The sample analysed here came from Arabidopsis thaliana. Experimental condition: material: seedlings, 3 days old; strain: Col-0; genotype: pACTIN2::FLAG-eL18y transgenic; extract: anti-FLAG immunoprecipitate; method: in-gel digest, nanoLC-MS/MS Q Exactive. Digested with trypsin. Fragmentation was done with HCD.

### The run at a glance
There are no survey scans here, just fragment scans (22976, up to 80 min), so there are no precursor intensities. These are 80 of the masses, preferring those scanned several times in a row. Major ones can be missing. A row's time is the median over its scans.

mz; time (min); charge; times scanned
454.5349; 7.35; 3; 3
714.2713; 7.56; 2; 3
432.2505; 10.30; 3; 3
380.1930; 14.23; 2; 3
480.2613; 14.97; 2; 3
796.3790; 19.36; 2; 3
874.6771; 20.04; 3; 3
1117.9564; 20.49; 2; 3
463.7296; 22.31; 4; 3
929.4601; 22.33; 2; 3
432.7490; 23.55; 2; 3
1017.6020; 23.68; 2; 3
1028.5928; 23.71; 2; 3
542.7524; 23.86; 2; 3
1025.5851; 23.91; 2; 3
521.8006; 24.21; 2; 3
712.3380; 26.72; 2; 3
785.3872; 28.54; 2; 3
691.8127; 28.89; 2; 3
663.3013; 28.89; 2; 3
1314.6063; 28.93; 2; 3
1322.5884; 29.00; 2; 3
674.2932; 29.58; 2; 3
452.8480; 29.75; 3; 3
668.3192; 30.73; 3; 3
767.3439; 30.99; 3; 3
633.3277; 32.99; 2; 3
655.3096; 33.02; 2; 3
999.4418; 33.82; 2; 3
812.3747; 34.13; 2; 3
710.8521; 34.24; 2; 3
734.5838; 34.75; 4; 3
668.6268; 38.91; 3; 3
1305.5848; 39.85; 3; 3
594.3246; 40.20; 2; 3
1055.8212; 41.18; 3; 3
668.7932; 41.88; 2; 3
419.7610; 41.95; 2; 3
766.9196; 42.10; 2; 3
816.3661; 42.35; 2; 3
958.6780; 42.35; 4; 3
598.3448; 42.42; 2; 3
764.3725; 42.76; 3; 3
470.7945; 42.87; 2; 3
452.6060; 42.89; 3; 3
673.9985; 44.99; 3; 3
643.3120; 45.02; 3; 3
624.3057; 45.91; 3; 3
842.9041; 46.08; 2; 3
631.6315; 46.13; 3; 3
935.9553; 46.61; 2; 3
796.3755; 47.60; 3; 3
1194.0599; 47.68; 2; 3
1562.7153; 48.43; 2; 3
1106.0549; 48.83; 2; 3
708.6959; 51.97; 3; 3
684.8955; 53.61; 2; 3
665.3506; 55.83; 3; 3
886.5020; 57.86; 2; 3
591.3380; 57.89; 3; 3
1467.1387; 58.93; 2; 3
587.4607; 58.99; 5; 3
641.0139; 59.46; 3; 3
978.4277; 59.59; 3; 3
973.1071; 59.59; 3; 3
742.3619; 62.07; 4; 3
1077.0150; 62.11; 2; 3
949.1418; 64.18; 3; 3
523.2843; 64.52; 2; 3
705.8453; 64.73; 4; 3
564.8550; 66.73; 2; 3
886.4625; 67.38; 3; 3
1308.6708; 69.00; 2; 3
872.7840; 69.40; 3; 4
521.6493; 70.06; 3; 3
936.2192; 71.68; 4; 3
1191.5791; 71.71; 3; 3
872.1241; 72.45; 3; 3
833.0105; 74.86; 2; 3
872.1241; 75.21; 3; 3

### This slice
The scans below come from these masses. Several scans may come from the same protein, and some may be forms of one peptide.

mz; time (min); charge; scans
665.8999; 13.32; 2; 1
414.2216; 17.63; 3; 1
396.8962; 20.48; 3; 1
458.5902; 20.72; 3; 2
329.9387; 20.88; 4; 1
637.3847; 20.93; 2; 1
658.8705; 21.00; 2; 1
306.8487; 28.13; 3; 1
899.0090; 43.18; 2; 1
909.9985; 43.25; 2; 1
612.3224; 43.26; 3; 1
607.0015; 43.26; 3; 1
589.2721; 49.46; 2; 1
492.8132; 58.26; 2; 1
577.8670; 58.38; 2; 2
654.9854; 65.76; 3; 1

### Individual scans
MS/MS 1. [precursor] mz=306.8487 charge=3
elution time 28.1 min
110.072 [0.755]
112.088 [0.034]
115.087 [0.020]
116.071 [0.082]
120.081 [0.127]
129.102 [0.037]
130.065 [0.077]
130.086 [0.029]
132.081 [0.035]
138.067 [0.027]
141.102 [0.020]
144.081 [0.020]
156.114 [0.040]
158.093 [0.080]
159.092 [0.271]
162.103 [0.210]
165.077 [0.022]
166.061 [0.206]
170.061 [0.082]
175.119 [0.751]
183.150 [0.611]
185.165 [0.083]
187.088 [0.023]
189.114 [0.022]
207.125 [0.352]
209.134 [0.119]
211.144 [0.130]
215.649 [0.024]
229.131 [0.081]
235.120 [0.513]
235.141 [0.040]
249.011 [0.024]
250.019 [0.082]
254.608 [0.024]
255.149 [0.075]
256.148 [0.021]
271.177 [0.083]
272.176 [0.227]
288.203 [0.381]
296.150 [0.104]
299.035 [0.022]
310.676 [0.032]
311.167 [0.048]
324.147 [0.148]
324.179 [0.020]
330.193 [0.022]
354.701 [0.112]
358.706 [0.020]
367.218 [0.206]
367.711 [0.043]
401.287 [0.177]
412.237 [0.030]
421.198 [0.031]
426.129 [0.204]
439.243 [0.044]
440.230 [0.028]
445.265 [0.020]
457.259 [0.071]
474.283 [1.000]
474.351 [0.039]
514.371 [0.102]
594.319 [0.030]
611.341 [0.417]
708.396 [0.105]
Assignments: y1 (175.119), y2 (288.203), y3 (474.283), y4 (611.341), y5 (708.396), y5++ (354.701), b2 (211.144), y1-NH3 (158.093), y2-NH3 (271.177), y3-NH3 (457.259), y3-NH3++ (229.131), y4-NH3 (594.319), a2 (183.150), internal-PH-CO (207.125), internal-PH (235.120), internal-HW-CO (296.150), internal-HW (324.147), internal-PHW (421.198), immonium H (110.072), immonium R-NH3 (112.088), immonium W (159.092)
Best match: PIPHWIR
Confidence in the match: high, 99%
Protein: Large ribosomal subunit protein eL39z/eL39x (RPL39A, P51424)

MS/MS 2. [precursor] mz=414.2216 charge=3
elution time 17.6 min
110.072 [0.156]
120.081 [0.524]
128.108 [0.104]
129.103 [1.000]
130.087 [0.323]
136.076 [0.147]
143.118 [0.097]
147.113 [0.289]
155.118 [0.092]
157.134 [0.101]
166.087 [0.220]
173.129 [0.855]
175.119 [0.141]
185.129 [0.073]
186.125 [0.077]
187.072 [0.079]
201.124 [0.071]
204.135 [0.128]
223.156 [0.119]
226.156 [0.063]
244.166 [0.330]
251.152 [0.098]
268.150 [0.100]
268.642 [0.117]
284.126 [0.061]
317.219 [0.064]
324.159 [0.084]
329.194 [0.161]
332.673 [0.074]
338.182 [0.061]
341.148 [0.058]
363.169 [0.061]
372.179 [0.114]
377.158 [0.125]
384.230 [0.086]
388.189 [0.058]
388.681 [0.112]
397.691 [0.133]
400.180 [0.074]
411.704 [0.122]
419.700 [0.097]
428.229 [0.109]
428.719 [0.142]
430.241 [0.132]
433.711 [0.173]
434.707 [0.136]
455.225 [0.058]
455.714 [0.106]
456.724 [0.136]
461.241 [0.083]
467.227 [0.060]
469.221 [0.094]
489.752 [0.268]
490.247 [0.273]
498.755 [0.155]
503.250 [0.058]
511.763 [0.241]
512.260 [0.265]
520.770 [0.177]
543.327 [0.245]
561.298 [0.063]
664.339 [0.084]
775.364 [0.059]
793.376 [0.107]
Assignments: -
Best match: no peptide assigned

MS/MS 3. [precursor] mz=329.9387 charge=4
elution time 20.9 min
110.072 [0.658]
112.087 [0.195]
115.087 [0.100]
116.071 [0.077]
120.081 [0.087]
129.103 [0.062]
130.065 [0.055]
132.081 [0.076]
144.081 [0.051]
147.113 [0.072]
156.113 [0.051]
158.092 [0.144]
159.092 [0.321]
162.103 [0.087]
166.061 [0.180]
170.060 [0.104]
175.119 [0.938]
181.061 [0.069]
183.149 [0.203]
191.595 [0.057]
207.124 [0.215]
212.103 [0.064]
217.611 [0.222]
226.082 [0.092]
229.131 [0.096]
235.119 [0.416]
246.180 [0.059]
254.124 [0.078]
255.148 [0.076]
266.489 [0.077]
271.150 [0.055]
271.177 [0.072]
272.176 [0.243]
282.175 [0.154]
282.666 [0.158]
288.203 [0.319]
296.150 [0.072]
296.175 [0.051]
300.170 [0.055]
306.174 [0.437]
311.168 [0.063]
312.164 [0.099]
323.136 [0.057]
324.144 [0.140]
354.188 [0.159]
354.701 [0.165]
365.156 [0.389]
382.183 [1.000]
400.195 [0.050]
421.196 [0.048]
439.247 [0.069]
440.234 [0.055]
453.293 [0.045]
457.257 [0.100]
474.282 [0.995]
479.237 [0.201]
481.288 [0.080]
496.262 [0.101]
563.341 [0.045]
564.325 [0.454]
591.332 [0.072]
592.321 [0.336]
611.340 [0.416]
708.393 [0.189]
Compared with scan 1, this peptide measures about 398.20 Da heavier. Recurring here: that scan's y1, y2, y3, y4, y5 and y5++.
Assignments: y1 (175.119), y2 (288.203), y3 (474.282), y4 (611.340), y4++ (306.174), y5 (708.393), y5++ (354.701), b4 (496.262), y1-NH3 (158.092), y2-NH3 (271.177), y3-NH3 (457.257), y3-NH3++ (229.131), b2-NH3 (226.082), b3-NH3 (382.183), b3-NH3++ (191.595), b4-NH3 (479.237), b5-H2O (591.332), b5-NH3 (592.321), b5-H2O++ (296.175), internal-PH-CO (207.124), internal-PH (235.119), internal-NR (271.150), internal-WI-CO (272.176), internal-HW-CO (296.150), internal-WI (300.170), internal-HW (324.144), internal-PHW (421.196), internal-NRPI (481.288), immonium H (110.072), immonium R-NH3 (112.087), immonium W (159.092)
Best match: QNRPIPHWIR
Confidence in the match: high, 99%
Protein: Large ribosomal subunit protein eL39z/eL39x (RPL39A, P51424)

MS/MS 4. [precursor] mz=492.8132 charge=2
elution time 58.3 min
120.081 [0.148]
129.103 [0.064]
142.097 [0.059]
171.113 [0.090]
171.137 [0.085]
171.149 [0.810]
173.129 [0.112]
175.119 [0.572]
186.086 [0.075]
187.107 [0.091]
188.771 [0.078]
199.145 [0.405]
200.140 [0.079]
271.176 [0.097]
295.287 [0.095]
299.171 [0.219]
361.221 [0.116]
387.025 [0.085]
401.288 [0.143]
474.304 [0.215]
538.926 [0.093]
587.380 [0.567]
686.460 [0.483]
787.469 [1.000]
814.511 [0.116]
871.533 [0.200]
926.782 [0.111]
Assignments: y1 (175.119), y3 (361.221), y4 (474.304), y5 (587.380), y6 (686.460), y7 (814.511), y8 (871.533), b2 (171.113), b3 (299.171), a3 (271.176), internal-GQ (186.086), internal-SV (187.107)
Best match: IGQVLLSVR
Confidence in the match: high, 99%
Protein: Large ribosomal subunit protein uL16x (RPL10C, Q93W22) (or a close relative)

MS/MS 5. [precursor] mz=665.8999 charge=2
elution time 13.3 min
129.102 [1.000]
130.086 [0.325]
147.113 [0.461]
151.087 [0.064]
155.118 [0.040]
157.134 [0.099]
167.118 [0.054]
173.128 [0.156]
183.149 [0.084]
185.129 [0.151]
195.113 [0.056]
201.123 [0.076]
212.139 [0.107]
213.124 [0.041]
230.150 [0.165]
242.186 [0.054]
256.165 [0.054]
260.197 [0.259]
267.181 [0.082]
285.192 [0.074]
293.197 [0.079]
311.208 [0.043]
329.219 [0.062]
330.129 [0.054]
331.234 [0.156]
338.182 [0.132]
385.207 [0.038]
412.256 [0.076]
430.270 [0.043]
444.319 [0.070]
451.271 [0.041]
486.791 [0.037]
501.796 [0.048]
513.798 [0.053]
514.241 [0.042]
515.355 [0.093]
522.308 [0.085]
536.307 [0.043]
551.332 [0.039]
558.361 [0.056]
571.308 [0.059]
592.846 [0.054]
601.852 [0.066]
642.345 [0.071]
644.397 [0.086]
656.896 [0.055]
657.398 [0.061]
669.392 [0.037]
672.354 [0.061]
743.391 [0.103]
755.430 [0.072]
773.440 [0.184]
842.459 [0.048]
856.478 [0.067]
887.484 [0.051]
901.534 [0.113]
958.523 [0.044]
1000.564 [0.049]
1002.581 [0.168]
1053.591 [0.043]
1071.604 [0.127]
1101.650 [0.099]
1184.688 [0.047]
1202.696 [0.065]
Assignments: y1 (147.113), y2 (260.197), y3 (331.234), y4 (444.319), y5 (515.355), y6 (644.397), y7 (773.440), y8 (901.534), y8++ (451.271), y9 (1002.581), y9++ (501.796), y10 (1101.650), y10++ (551.332), y11 (1202.696), y11++ (601.852), b2 (230.150), b3 (329.219), b4 (430.270), b5 (558.361), b8 (887.484), b9 (1000.564), b10 (1071.604), b10++ (536.307), b11 (1184.688), b11++ (592.846), y1-H2O (129.102), y1-NH3 (130.086), y2-H2O (242.186), y7-H2O (755.430), b2-H2O (212.139), b2-NH3 (213.124), b3-H2O (311.208), b4-H2O (412.256), b6-H2O (669.392), b10-H2O (1053.591), prec-H2O++ (656.896), internal-AL-CO (157.134), internal-TV-CO (173.128), internal-AL (185.129), internal-TV (201.123), internal-ALA (256.165), internal-EEA (330.129), internal-EALA (385.207), prec-H2O++ isotope (657.398)
Best match: KTVTKEEALAIK
Confidence in the match: high, 99%
Protein: Large ribosomal subunit protein uL4z (RPL4A, Q9SF40)

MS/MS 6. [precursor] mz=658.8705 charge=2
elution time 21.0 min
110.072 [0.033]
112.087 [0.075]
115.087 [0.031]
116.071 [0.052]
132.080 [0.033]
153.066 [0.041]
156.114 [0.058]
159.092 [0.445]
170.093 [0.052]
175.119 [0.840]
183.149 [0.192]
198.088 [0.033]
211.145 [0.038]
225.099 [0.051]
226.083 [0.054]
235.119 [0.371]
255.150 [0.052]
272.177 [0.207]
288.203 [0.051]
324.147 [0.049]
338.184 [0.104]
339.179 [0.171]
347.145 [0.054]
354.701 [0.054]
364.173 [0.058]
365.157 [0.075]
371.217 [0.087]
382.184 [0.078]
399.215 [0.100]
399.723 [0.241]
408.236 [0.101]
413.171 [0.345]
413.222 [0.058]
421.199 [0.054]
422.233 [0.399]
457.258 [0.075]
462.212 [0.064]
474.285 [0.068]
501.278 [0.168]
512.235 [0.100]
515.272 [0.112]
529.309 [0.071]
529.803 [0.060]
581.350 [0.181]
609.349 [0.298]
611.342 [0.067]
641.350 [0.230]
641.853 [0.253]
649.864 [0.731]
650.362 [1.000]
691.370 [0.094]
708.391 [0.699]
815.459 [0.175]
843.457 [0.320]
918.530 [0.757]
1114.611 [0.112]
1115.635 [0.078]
The same neutral mass as scan 3, in a different charge state and at about the same time. Recurring here: that scan's y1, y2, y3, y4, y5 and y5++.
Assignments: y1 (175.119), y2 (288.203), y3 (474.285), y4 (611.342), y5 (708.391), y5++ (354.701), y7 (918.530), b3 (399.215), b5 (609.349), b7 (843.457), b7++ (422.233), b8++ (515.272), y3-NH3 (457.258), y5-NH3 (691.370), y8-NH3++ (529.309), b2-H2O (225.099), b2-NH3 (226.083), b3-NH3 (382.184), b7-H2O++ (413.222), a3 (371.217), a5 (581.350), a7 (815.459), prec-H2O++ (649.864), prec-NH3++ (650.362), internal-PI-CO (183.149), internal-PI (211.145), internal-PH (235.119), internal-HW (324.147), internal-PHW (421.199), immonium H (110.072), immonium R-NH3 (112.087), immonium W (159.092)
Best match: QNRPIPHWIR
Confidence in the match: high, 99%
Protein: Large ribosomal subunit protein eL39z/eL39x (RPL39A, P51424)

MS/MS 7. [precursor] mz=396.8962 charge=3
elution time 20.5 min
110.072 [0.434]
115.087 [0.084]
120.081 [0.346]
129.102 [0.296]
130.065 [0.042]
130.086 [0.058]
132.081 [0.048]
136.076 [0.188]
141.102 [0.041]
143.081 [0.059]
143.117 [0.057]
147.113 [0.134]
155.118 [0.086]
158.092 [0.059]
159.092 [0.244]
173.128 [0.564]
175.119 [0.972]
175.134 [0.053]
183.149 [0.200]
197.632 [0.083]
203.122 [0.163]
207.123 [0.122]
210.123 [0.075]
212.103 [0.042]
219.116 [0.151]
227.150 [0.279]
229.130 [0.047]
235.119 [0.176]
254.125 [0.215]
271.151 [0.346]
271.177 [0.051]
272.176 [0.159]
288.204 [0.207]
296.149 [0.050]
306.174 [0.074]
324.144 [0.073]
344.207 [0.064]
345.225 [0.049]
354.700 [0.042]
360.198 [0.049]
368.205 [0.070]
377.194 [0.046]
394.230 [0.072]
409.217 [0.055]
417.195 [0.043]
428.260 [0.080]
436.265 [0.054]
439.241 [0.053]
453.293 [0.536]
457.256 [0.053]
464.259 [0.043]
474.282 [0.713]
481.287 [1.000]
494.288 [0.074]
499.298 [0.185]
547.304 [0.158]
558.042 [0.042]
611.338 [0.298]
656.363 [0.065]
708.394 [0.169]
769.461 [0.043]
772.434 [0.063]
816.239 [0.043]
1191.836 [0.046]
Relative to scan 3, this peptide measures about 128.06 Da lighter. Recurring here: that scan's y1, y2, y3, y4, y4++, y5 and y5++. Shifted by that mass: that scan's b4 to 368.205 (b3 here).
Assignments: y1 (175.119), y2 (288.204), y3 (474.282), y4 (611.338), y4++ (306.174), y5 (708.394), y5++ (354.700), b2 (271.151), b3 (368.205), b4 (481.287), y1-NH3 (158.092), y2-NH3 (271.177), y3-NH3 (457.256), y3-NH3++ (229.130), b2-NH3 (254.125), b4-NH3 (464.259), a4 (453.293), internal-PH-CO (207.123), internal-PH (235.119), internal-HW-CO (296.149), internal-HW (324.144), immonium H (110.072), immonium W (159.092)
Best match: NRPIPHWIR
Confidence in the match: high, 99%
Protein: Large ribosomal subunit protein eL39z/eL39x (RPL39A, P51424)

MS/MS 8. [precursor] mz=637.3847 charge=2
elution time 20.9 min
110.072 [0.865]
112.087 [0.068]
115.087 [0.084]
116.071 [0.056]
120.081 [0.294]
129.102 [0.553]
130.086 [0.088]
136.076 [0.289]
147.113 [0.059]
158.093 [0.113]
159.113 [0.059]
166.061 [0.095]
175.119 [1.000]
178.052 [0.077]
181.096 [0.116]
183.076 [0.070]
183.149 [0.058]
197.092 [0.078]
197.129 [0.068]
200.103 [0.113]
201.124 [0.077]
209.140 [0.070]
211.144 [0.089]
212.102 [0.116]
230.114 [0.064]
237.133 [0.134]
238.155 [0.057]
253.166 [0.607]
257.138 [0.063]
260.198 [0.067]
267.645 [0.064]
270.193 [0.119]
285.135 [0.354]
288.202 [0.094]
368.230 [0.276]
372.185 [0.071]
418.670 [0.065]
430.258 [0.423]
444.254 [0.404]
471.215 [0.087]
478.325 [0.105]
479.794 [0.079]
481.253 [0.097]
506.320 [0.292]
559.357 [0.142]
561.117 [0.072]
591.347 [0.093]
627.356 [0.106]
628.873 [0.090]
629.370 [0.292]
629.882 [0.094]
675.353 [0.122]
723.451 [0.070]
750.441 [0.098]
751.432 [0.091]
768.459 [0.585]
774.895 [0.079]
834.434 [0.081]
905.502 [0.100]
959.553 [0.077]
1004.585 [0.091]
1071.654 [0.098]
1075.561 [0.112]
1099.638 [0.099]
Assignments: y1 (175.119), y2 (288.202), y6 (768.459), y7 (905.502), y8 (1004.585), b2 (270.193), b4 (506.320), b6 (750.441), b7++ (444.254), b9 (1099.638), y1-NH3 (158.093), y6-NH3 (751.432), b2-NH3 (253.166), a4 (478.325), a9 (1071.654), prec-NH3++ (628.873), internal-VH-CO (209.140), internal-VH (237.133), internal-FH-CO (257.138), internal-FH (285.135), internal-VHPF (481.253), immonium H (110.072), immonium R-NH3 (112.087), immonium F (120.081)
Best match: IRVHPFHVLR
Confidence in the match: high, 99%
Protein: Large ribosomal subunit protein uL16x (RPL10C, Q93W22) (or a close relative)

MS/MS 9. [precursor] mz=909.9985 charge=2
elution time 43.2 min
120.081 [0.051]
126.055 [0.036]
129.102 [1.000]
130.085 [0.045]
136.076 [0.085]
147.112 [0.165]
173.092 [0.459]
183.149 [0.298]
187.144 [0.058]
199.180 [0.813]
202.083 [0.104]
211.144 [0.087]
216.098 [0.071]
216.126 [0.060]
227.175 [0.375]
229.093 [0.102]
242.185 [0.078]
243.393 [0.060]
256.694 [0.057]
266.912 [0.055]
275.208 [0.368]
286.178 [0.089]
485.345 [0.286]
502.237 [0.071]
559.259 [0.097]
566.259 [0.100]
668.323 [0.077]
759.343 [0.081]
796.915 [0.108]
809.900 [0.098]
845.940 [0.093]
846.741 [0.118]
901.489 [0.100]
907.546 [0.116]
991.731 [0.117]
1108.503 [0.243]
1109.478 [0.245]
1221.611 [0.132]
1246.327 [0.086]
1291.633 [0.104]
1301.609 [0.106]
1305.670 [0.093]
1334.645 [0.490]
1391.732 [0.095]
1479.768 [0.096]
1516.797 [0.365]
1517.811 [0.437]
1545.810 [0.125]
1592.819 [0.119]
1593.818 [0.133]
Assignments: y1 (147.112), y2 (275.208), y4 (485.345), y12 (1391.732), y14 (1592.819), y14++ (796.915), b2 (227.175), b12 (1334.645), y1-H2O (129.102), y1-NH3 (130.085), a2 (199.180), prec-NH3++ (901.489), y14 isotope (1593.818)
Best match: IINSDEIQSVVNPIKK plus a sodium ion in place of a proton (+21.982 Da), site not determined
Confidence in the match: low, 40%
Protein: Large ribosomal subunit protein uL4z (RPL4A, Q9SF40), if the peptide is right

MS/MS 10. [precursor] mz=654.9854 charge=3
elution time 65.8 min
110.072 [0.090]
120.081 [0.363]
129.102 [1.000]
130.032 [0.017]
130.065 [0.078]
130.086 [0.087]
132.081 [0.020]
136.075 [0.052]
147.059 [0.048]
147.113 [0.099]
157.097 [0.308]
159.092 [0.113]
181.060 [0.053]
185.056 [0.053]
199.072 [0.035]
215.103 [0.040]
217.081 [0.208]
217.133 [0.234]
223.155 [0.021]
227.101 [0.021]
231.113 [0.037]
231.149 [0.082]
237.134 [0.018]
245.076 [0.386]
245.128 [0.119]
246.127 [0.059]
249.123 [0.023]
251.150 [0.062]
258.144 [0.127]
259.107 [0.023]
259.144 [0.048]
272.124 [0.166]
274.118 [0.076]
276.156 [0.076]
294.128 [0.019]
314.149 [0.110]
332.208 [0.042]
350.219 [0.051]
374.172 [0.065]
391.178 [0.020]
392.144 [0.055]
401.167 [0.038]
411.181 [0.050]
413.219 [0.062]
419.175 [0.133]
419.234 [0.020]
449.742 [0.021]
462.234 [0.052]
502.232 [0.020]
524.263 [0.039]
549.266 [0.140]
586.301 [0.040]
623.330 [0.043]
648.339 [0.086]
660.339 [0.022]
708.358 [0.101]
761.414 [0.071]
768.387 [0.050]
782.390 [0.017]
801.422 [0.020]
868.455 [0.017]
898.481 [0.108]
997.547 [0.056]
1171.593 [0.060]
Assignments: y1 (147.113), y2 (276.156), y3 (462.234), y4 (549.266), y5 (648.339), y6 (761.414), y7 (898.481), y7++ (449.742), y8 (997.547), y9 (1171.593), y9++ (586.301), y11++ (708.358), b2 (157.097), b3 (272.124), b4 (401.167), y1-NH3 (130.086), y2-H2O (258.144), a2 (129.102), internal-VD (215.103), internal-DE-CO (217.081), internal-FP-CO (217.133), internal-HL-CO (223.155), internal-VH (237.134), internal-DE (245.076), internal-FP (245.128), internal-HL (251.150), internal-SW (274.118), internal-VHL (350.219), internal-EFP (374.172), internal-DEF (392.144), internal-C(pam)VH (411.181), internal-PFC(pam) (419.175), internal-VSWE (502.232), internal-C(pam)VHL (524.263), internal-PFC(pam)VHL (768.387), immonium H (110.072), immonium F (120.081), immonium W (159.092)
Best match: GVDEFPFC(pam)VHLVSWEK
Confidence in the match: fairly high, 90%
Protein: Large ribosomal subunit protein uL16x (RPL10C, Q93W22) (or a close relative)

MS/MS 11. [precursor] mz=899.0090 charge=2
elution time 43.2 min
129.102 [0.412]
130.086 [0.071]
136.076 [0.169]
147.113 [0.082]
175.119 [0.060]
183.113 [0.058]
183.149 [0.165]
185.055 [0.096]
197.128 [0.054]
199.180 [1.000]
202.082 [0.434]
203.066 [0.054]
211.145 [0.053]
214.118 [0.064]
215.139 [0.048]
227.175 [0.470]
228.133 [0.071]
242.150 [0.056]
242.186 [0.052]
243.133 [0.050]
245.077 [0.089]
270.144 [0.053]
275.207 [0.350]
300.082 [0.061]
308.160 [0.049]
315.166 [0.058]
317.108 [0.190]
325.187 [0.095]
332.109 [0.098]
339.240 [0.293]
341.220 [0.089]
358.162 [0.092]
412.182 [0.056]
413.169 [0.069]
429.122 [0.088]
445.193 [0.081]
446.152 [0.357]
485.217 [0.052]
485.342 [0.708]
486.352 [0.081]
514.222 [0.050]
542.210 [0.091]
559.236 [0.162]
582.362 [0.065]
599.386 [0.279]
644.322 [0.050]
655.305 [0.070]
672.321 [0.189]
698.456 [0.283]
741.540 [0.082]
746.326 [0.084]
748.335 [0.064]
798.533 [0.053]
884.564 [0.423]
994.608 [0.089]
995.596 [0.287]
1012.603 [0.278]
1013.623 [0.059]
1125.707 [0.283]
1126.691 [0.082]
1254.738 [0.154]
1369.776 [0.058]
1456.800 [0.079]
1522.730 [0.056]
Assignments: y1 (147.113), y2 (275.207), y4 (485.342), y5 (599.386), y6 (698.456), y8 (884.564), y9 (1012.603), y10 (1125.707), y11 (1254.738), y12 (1369.776), y13 (1456.800), b2 (227.175), b3 (341.220), b6 (672.321), y1-H2O (129.102), y1-NH3 (130.086), y5-NH3 (582.362), y9-H2O (994.608), y9-NH3 (995.596), a2 (199.180), a6 (644.322), internal-PI-CO (183.149), internal-SD-H2O (185.055), internal-NS (202.082), internal-SD (203.066), internal-PI (211.145), internal-VN (214.118), internal-EI-CO (215.139), internal-IN (228.133), internal-IQ (242.150), internal-IK (242.186), internal-EI (243.133), internal-DE (245.077), internal-INS (315.166), internal-NSD (317.108), internal-NPI (325.187), internal-SDE (332.109), internal-PIK (339.240), internal-DEI (358.162), internal-SDEI (445.193), internal-NSDE (446.152)
Best match: IINSDEIQSVVNPIKK
Confidence in the match: high, 99%
Protein: Large ribosomal subunit protein uL4z (RPL4A, Q9SF40)

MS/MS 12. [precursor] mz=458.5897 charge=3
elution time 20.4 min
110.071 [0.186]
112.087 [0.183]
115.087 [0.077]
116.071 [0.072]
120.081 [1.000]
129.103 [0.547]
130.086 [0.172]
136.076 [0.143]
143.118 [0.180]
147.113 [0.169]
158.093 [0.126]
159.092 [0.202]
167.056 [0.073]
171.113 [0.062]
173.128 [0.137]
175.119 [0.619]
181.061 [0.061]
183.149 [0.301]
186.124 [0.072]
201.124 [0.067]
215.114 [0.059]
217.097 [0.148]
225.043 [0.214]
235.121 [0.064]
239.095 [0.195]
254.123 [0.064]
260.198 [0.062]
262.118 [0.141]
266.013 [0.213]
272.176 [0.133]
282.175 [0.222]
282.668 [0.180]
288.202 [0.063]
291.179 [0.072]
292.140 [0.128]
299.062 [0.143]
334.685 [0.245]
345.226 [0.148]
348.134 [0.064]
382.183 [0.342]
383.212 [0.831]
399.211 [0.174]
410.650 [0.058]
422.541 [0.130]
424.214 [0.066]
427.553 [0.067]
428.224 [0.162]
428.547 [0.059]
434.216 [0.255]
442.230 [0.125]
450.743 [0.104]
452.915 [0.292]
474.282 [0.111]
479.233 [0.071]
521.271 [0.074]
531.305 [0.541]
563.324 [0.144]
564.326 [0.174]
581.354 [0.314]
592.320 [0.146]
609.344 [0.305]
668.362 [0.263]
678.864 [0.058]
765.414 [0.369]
Compared with scan 6, this peptide measures about 57.02 Da heavier. Recurring here: that scan's b3, b5, y1, y2 and y3. Moved by the same mass, divided by the ion's charge: that scan's b7++ to 450.743, y4 to 668.362, y5 to 765.414, y5++ to 383.212.
Assignments: y1 (175.119), y2 (288.202), y3 (474.282), y4 (668.362), y4++ (334.685), y5 (765.414), y5++ (383.212), b3 (399.211), b5 (609.344), b7++ (450.743), y1-NH3 (158.093), b3-NH3 (382.183), b4-NH3 (479.233), b5-NH3 (592.320), b7-NH3++ (442.230), a2 (215.114), a5 (581.354), prec-NH3+++ (452.915), immonium H (110.071), immonium R-NH3 (112.087), immonium W (159.092)
Best match: QNRPIPH(cam)WIR
Confidence in the match: fairly high, 90%
Protein: Large ribosomal subunit protein eL39z/eL39x (RPL39A, P51424)

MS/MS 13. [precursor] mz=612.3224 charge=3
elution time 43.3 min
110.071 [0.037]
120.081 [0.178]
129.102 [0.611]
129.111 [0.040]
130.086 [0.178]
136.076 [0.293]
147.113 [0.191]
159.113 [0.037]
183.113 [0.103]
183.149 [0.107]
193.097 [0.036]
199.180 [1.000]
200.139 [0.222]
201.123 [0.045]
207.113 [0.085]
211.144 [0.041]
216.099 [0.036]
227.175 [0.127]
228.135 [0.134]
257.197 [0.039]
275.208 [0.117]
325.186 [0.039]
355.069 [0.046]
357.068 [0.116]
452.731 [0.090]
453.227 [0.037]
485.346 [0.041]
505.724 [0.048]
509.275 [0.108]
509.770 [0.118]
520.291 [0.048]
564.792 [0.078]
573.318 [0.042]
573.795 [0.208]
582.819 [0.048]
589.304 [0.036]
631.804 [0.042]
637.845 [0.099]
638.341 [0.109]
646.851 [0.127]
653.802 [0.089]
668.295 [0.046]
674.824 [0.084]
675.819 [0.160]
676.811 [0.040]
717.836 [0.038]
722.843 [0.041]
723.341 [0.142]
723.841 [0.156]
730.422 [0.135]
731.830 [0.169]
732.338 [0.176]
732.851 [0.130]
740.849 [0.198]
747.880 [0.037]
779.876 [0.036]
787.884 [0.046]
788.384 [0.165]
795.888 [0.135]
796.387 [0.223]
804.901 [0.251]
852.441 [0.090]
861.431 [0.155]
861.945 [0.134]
Assignments: y1 (147.113), y2 (275.208), y4 (485.346), y11++ (646.851), y13++ (747.880), y14++ (804.901), y15++ (861.431), b2 (227.175), y1-H2O (129.102), y1-NH3 (130.086), y2-H2O (257.197), y11-H2O++ (637.845), y11-NH3++ (638.341), y14-H2O++ (795.888), y14-NH3++ (796.387), y15-H2O++ (852.441), a2 (199.180), internal-NPI (325.186)
Best match: IINSDEIQSVVNPIKK plus a calcium ion in place of two protons (+37.947 Da), site not determined
Confidence in the match: low, 40%
Protein: Large ribosomal subunit protein uL4z (RPL4A, Q9SF40), if the peptide is right

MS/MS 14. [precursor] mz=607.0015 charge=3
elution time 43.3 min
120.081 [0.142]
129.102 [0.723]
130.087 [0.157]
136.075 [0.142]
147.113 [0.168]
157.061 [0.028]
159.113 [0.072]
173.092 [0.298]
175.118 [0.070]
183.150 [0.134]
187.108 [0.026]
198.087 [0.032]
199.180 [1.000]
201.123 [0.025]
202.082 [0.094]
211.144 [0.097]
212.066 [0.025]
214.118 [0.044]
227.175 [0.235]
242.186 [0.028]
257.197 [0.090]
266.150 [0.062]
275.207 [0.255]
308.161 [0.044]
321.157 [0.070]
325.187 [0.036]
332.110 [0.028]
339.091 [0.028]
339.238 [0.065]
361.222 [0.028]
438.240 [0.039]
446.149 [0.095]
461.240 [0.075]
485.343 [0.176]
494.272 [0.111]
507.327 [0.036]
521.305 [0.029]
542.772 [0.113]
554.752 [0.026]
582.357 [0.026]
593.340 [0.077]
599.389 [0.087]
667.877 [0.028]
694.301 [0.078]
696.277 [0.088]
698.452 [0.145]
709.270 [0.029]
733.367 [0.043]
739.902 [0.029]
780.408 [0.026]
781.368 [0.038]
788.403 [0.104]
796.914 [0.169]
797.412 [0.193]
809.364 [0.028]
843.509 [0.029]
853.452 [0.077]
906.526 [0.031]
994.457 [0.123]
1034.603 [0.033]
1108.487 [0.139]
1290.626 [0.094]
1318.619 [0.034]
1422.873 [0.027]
Relative to scan 11, the neutral mass is about 21.98 Da heavier. Shared peaks include scan 11's b2, y1, y2, y4, y5 and y6. Shifted by that mass: that scan's b6 to 694.301.
Assignments: y1 (147.113), y2 (275.207), y4 (485.343), y5 (599.389), y6 (698.452), y13++ (739.902), y14++ (796.914), y15++ (853.452), b2 (227.175), b6 (694.301), y1-H2O (129.102), y1-NH3 (130.087), y2-H2O (257.197), y5-NH3 (582.357), y14-NH3++ (788.403), a2 (199.180), internal-SV-CO (159.113), internal-PI-CO (183.150), internal-SV (187.108), internal-NS (202.082), internal-PI (211.144), internal-VN (214.118), internal-IK (242.186), internal-NPI (325.187), internal-NSD(na) (339.091), internal-PIK (339.238), y14++ isotope (797.412)
Best match: IINSDEIQSVVNPIKK plus a sodium ion in place of a proton (+21.982 Da), site not determined
Confidence in the match: fairly high, 90%
Protein: Large ribosomal subunit protein uL4z (RPL4A, Q9SF40)

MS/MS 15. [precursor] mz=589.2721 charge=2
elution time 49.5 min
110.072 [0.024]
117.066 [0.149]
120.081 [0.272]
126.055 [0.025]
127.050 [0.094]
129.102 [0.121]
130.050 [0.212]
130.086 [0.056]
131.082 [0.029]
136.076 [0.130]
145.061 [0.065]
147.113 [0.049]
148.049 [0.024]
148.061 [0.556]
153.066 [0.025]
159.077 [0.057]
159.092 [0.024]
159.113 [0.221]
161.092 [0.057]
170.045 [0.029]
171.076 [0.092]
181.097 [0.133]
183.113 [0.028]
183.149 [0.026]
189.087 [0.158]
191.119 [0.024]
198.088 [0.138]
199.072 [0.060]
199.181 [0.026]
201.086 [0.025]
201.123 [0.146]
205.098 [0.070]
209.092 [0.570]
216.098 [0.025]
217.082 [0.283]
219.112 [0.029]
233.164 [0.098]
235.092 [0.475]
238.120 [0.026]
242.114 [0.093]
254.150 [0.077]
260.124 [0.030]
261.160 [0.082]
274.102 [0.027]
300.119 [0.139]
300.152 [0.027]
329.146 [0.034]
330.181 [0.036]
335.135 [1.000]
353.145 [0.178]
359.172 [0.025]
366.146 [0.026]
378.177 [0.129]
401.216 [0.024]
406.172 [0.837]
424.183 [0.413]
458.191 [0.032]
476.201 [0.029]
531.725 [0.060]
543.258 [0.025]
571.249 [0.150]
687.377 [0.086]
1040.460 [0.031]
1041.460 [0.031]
Assignments: y1 (148.061), y2 (235.092), b2 (209.092), b4 (353.145), b5 (424.183), b6 (571.249), y1-H2O (130.050), y2-H2O (217.082), y5-H2O (476.201), b4-H2O (335.135), b5-H2O (406.172), a2 (181.097), a3 (238.120), a6 (543.258), internal-GS-CO (117.066), internal-GS-H2O (127.050), internal-SA-CO (131.082), internal-GS (145.061), internal-SA (159.077), internal-TS-CO (161.092), internal-TS-H2O (171.076), internal-IS-H2O (183.113), internal-TS (189.087), internal-AF-CO (191.119), internal-GSA-H2O (198.088), internal-IS (201.123), internal-GSA (216.098), internal-AF (219.112), internal-FI-CO (233.164), internal-PGS (242.114), internal-SAT (260.124), internal-FI (261.160), immonium F (120.081)
Best match: (pyro)-QPGSAFISATSE
Confidence in the match: high, 99%
Protein: Large ribosomal subunit protein uL16x (RPL10C, Q93W22)

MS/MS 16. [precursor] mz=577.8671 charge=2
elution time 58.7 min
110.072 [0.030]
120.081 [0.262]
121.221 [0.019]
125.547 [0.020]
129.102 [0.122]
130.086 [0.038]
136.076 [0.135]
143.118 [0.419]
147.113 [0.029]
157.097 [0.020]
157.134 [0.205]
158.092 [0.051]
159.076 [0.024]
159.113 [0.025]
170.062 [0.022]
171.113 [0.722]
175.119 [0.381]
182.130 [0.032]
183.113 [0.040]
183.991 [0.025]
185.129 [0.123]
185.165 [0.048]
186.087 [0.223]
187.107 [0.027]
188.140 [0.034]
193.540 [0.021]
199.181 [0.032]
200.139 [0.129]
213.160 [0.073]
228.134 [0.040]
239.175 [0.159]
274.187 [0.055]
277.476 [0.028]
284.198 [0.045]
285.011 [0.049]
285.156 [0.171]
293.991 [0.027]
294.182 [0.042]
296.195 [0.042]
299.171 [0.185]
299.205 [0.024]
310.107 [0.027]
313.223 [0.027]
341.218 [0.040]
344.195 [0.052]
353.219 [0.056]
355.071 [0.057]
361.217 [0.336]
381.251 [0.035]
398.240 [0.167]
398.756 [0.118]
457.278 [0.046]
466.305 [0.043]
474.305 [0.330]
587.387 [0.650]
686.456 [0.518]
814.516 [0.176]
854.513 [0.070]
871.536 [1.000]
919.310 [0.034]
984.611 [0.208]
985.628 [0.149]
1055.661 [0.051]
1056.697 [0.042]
Relative to scan 4, this peptide measures about 170.11 Da heavier. Recurring here: scan 4's y1, y3, y4, y5, y6, y7 and y8. Moved by the same mass: that scan's b2 to 341.218 (b4 here).
Assignments: y1 (175.119), y2 (274.187), y3 (361.217), y4 (474.305), y5 (587.387), y6 (686.456), y7 (814.516), y8 (871.536), y10 (1055.661), b2 (171.113), b3 (284.198), b4 (341.218), y1-NH3 (158.092), y3-NH3 (344.195), y4-NH3 (457.278), y7-H2O++ (398.756), y8-NH3 (854.513), a2 (143.118), a4 (313.223), internal-AI-CO (157.134), internal-SV-CO (159.113), internal-AI (185.129), internal-VL-CO (185.165), internal-GQ (186.087), internal-SV (187.107), internal-QV-CO (200.139), internal-VL (213.160), internal-QV (228.134), internal-GQV (285.156), internal-IGQ (299.171), internal-IGQV (398.240)
Best match: VAIGQVLLSVR
Confidence in the match: high, 99%
Protein: Large ribosomal subunit protein uL16x (RPL10C, Q93W22) (or a close relative)

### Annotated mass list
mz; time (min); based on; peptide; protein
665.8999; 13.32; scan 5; KTVTKEEALAIK; RPL4A
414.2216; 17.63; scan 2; unassigned; -
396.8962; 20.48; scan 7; NRPIPHWIR; RPL39A
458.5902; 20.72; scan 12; QNRPIPH(cam)WIR; RPL39A
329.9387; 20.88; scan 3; QNRPIPHWIR; RPL39A
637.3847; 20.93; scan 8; IRVHPFHVLR; RPL10C (or a close relative)
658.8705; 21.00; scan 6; QNRPIPHWIR; RPL39A
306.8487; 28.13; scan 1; PIPHWIR; RPL39A
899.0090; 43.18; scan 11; IINSDEIQSVVNPIKK; RPL4A
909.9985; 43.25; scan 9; IINSDEIQSVVNPIKK with a sodium ion in place of a proton (+21.982 Da) (unlocalised) (only a guess); RPL4A, if the peptide is right
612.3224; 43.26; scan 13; IINSDEIQSVVNPIKK with a calcium ion in place of two protons (+37.947 Da); the site is not settled (only a guess); RPL4A, if the peptide is right
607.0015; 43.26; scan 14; IINSDEIQSVVNPIKK and a sodium ion in place of a proton (+21.982 Da), position not fixed by the fragments; RPL4A
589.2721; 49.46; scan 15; (pyro)-QPGSAFISATSE; RPL10C
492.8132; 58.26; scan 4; IGQVLLSVR; RPL10C (or a close relative)
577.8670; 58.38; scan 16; VAIGQVLLSVR; RPL10C (or a close relative)
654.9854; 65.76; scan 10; GVDEFPFC(pam)VHLVSWEK; RPL10C (or a close relative)

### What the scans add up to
- Scans 1, 3, 6, 7 and 12: 3 peptides of Large ribosomal subunit protein eL39z/eL39x (RPL39A, P51424). These scans cover residues 19-28 of its 51 residues.
- Scans 4, 8, 10, 15 and 16: 5 peptides of Large ribosomal subunit protein uL16x (RPL10C, Q93W22). These scans cover residues 42-57, 89-98, 129-139 and 210-221 of its 221 residues. 4 of the peptides could also come from a close relative.
- Scans 5, 11 and 14: 2 peptides of Large ribosomal subunit protein uL4z (RPL4A, Q9SF40). These scans cover residues 298-313 and 365-376 of its 406 residues. Scans 9 and 13 may belong here too.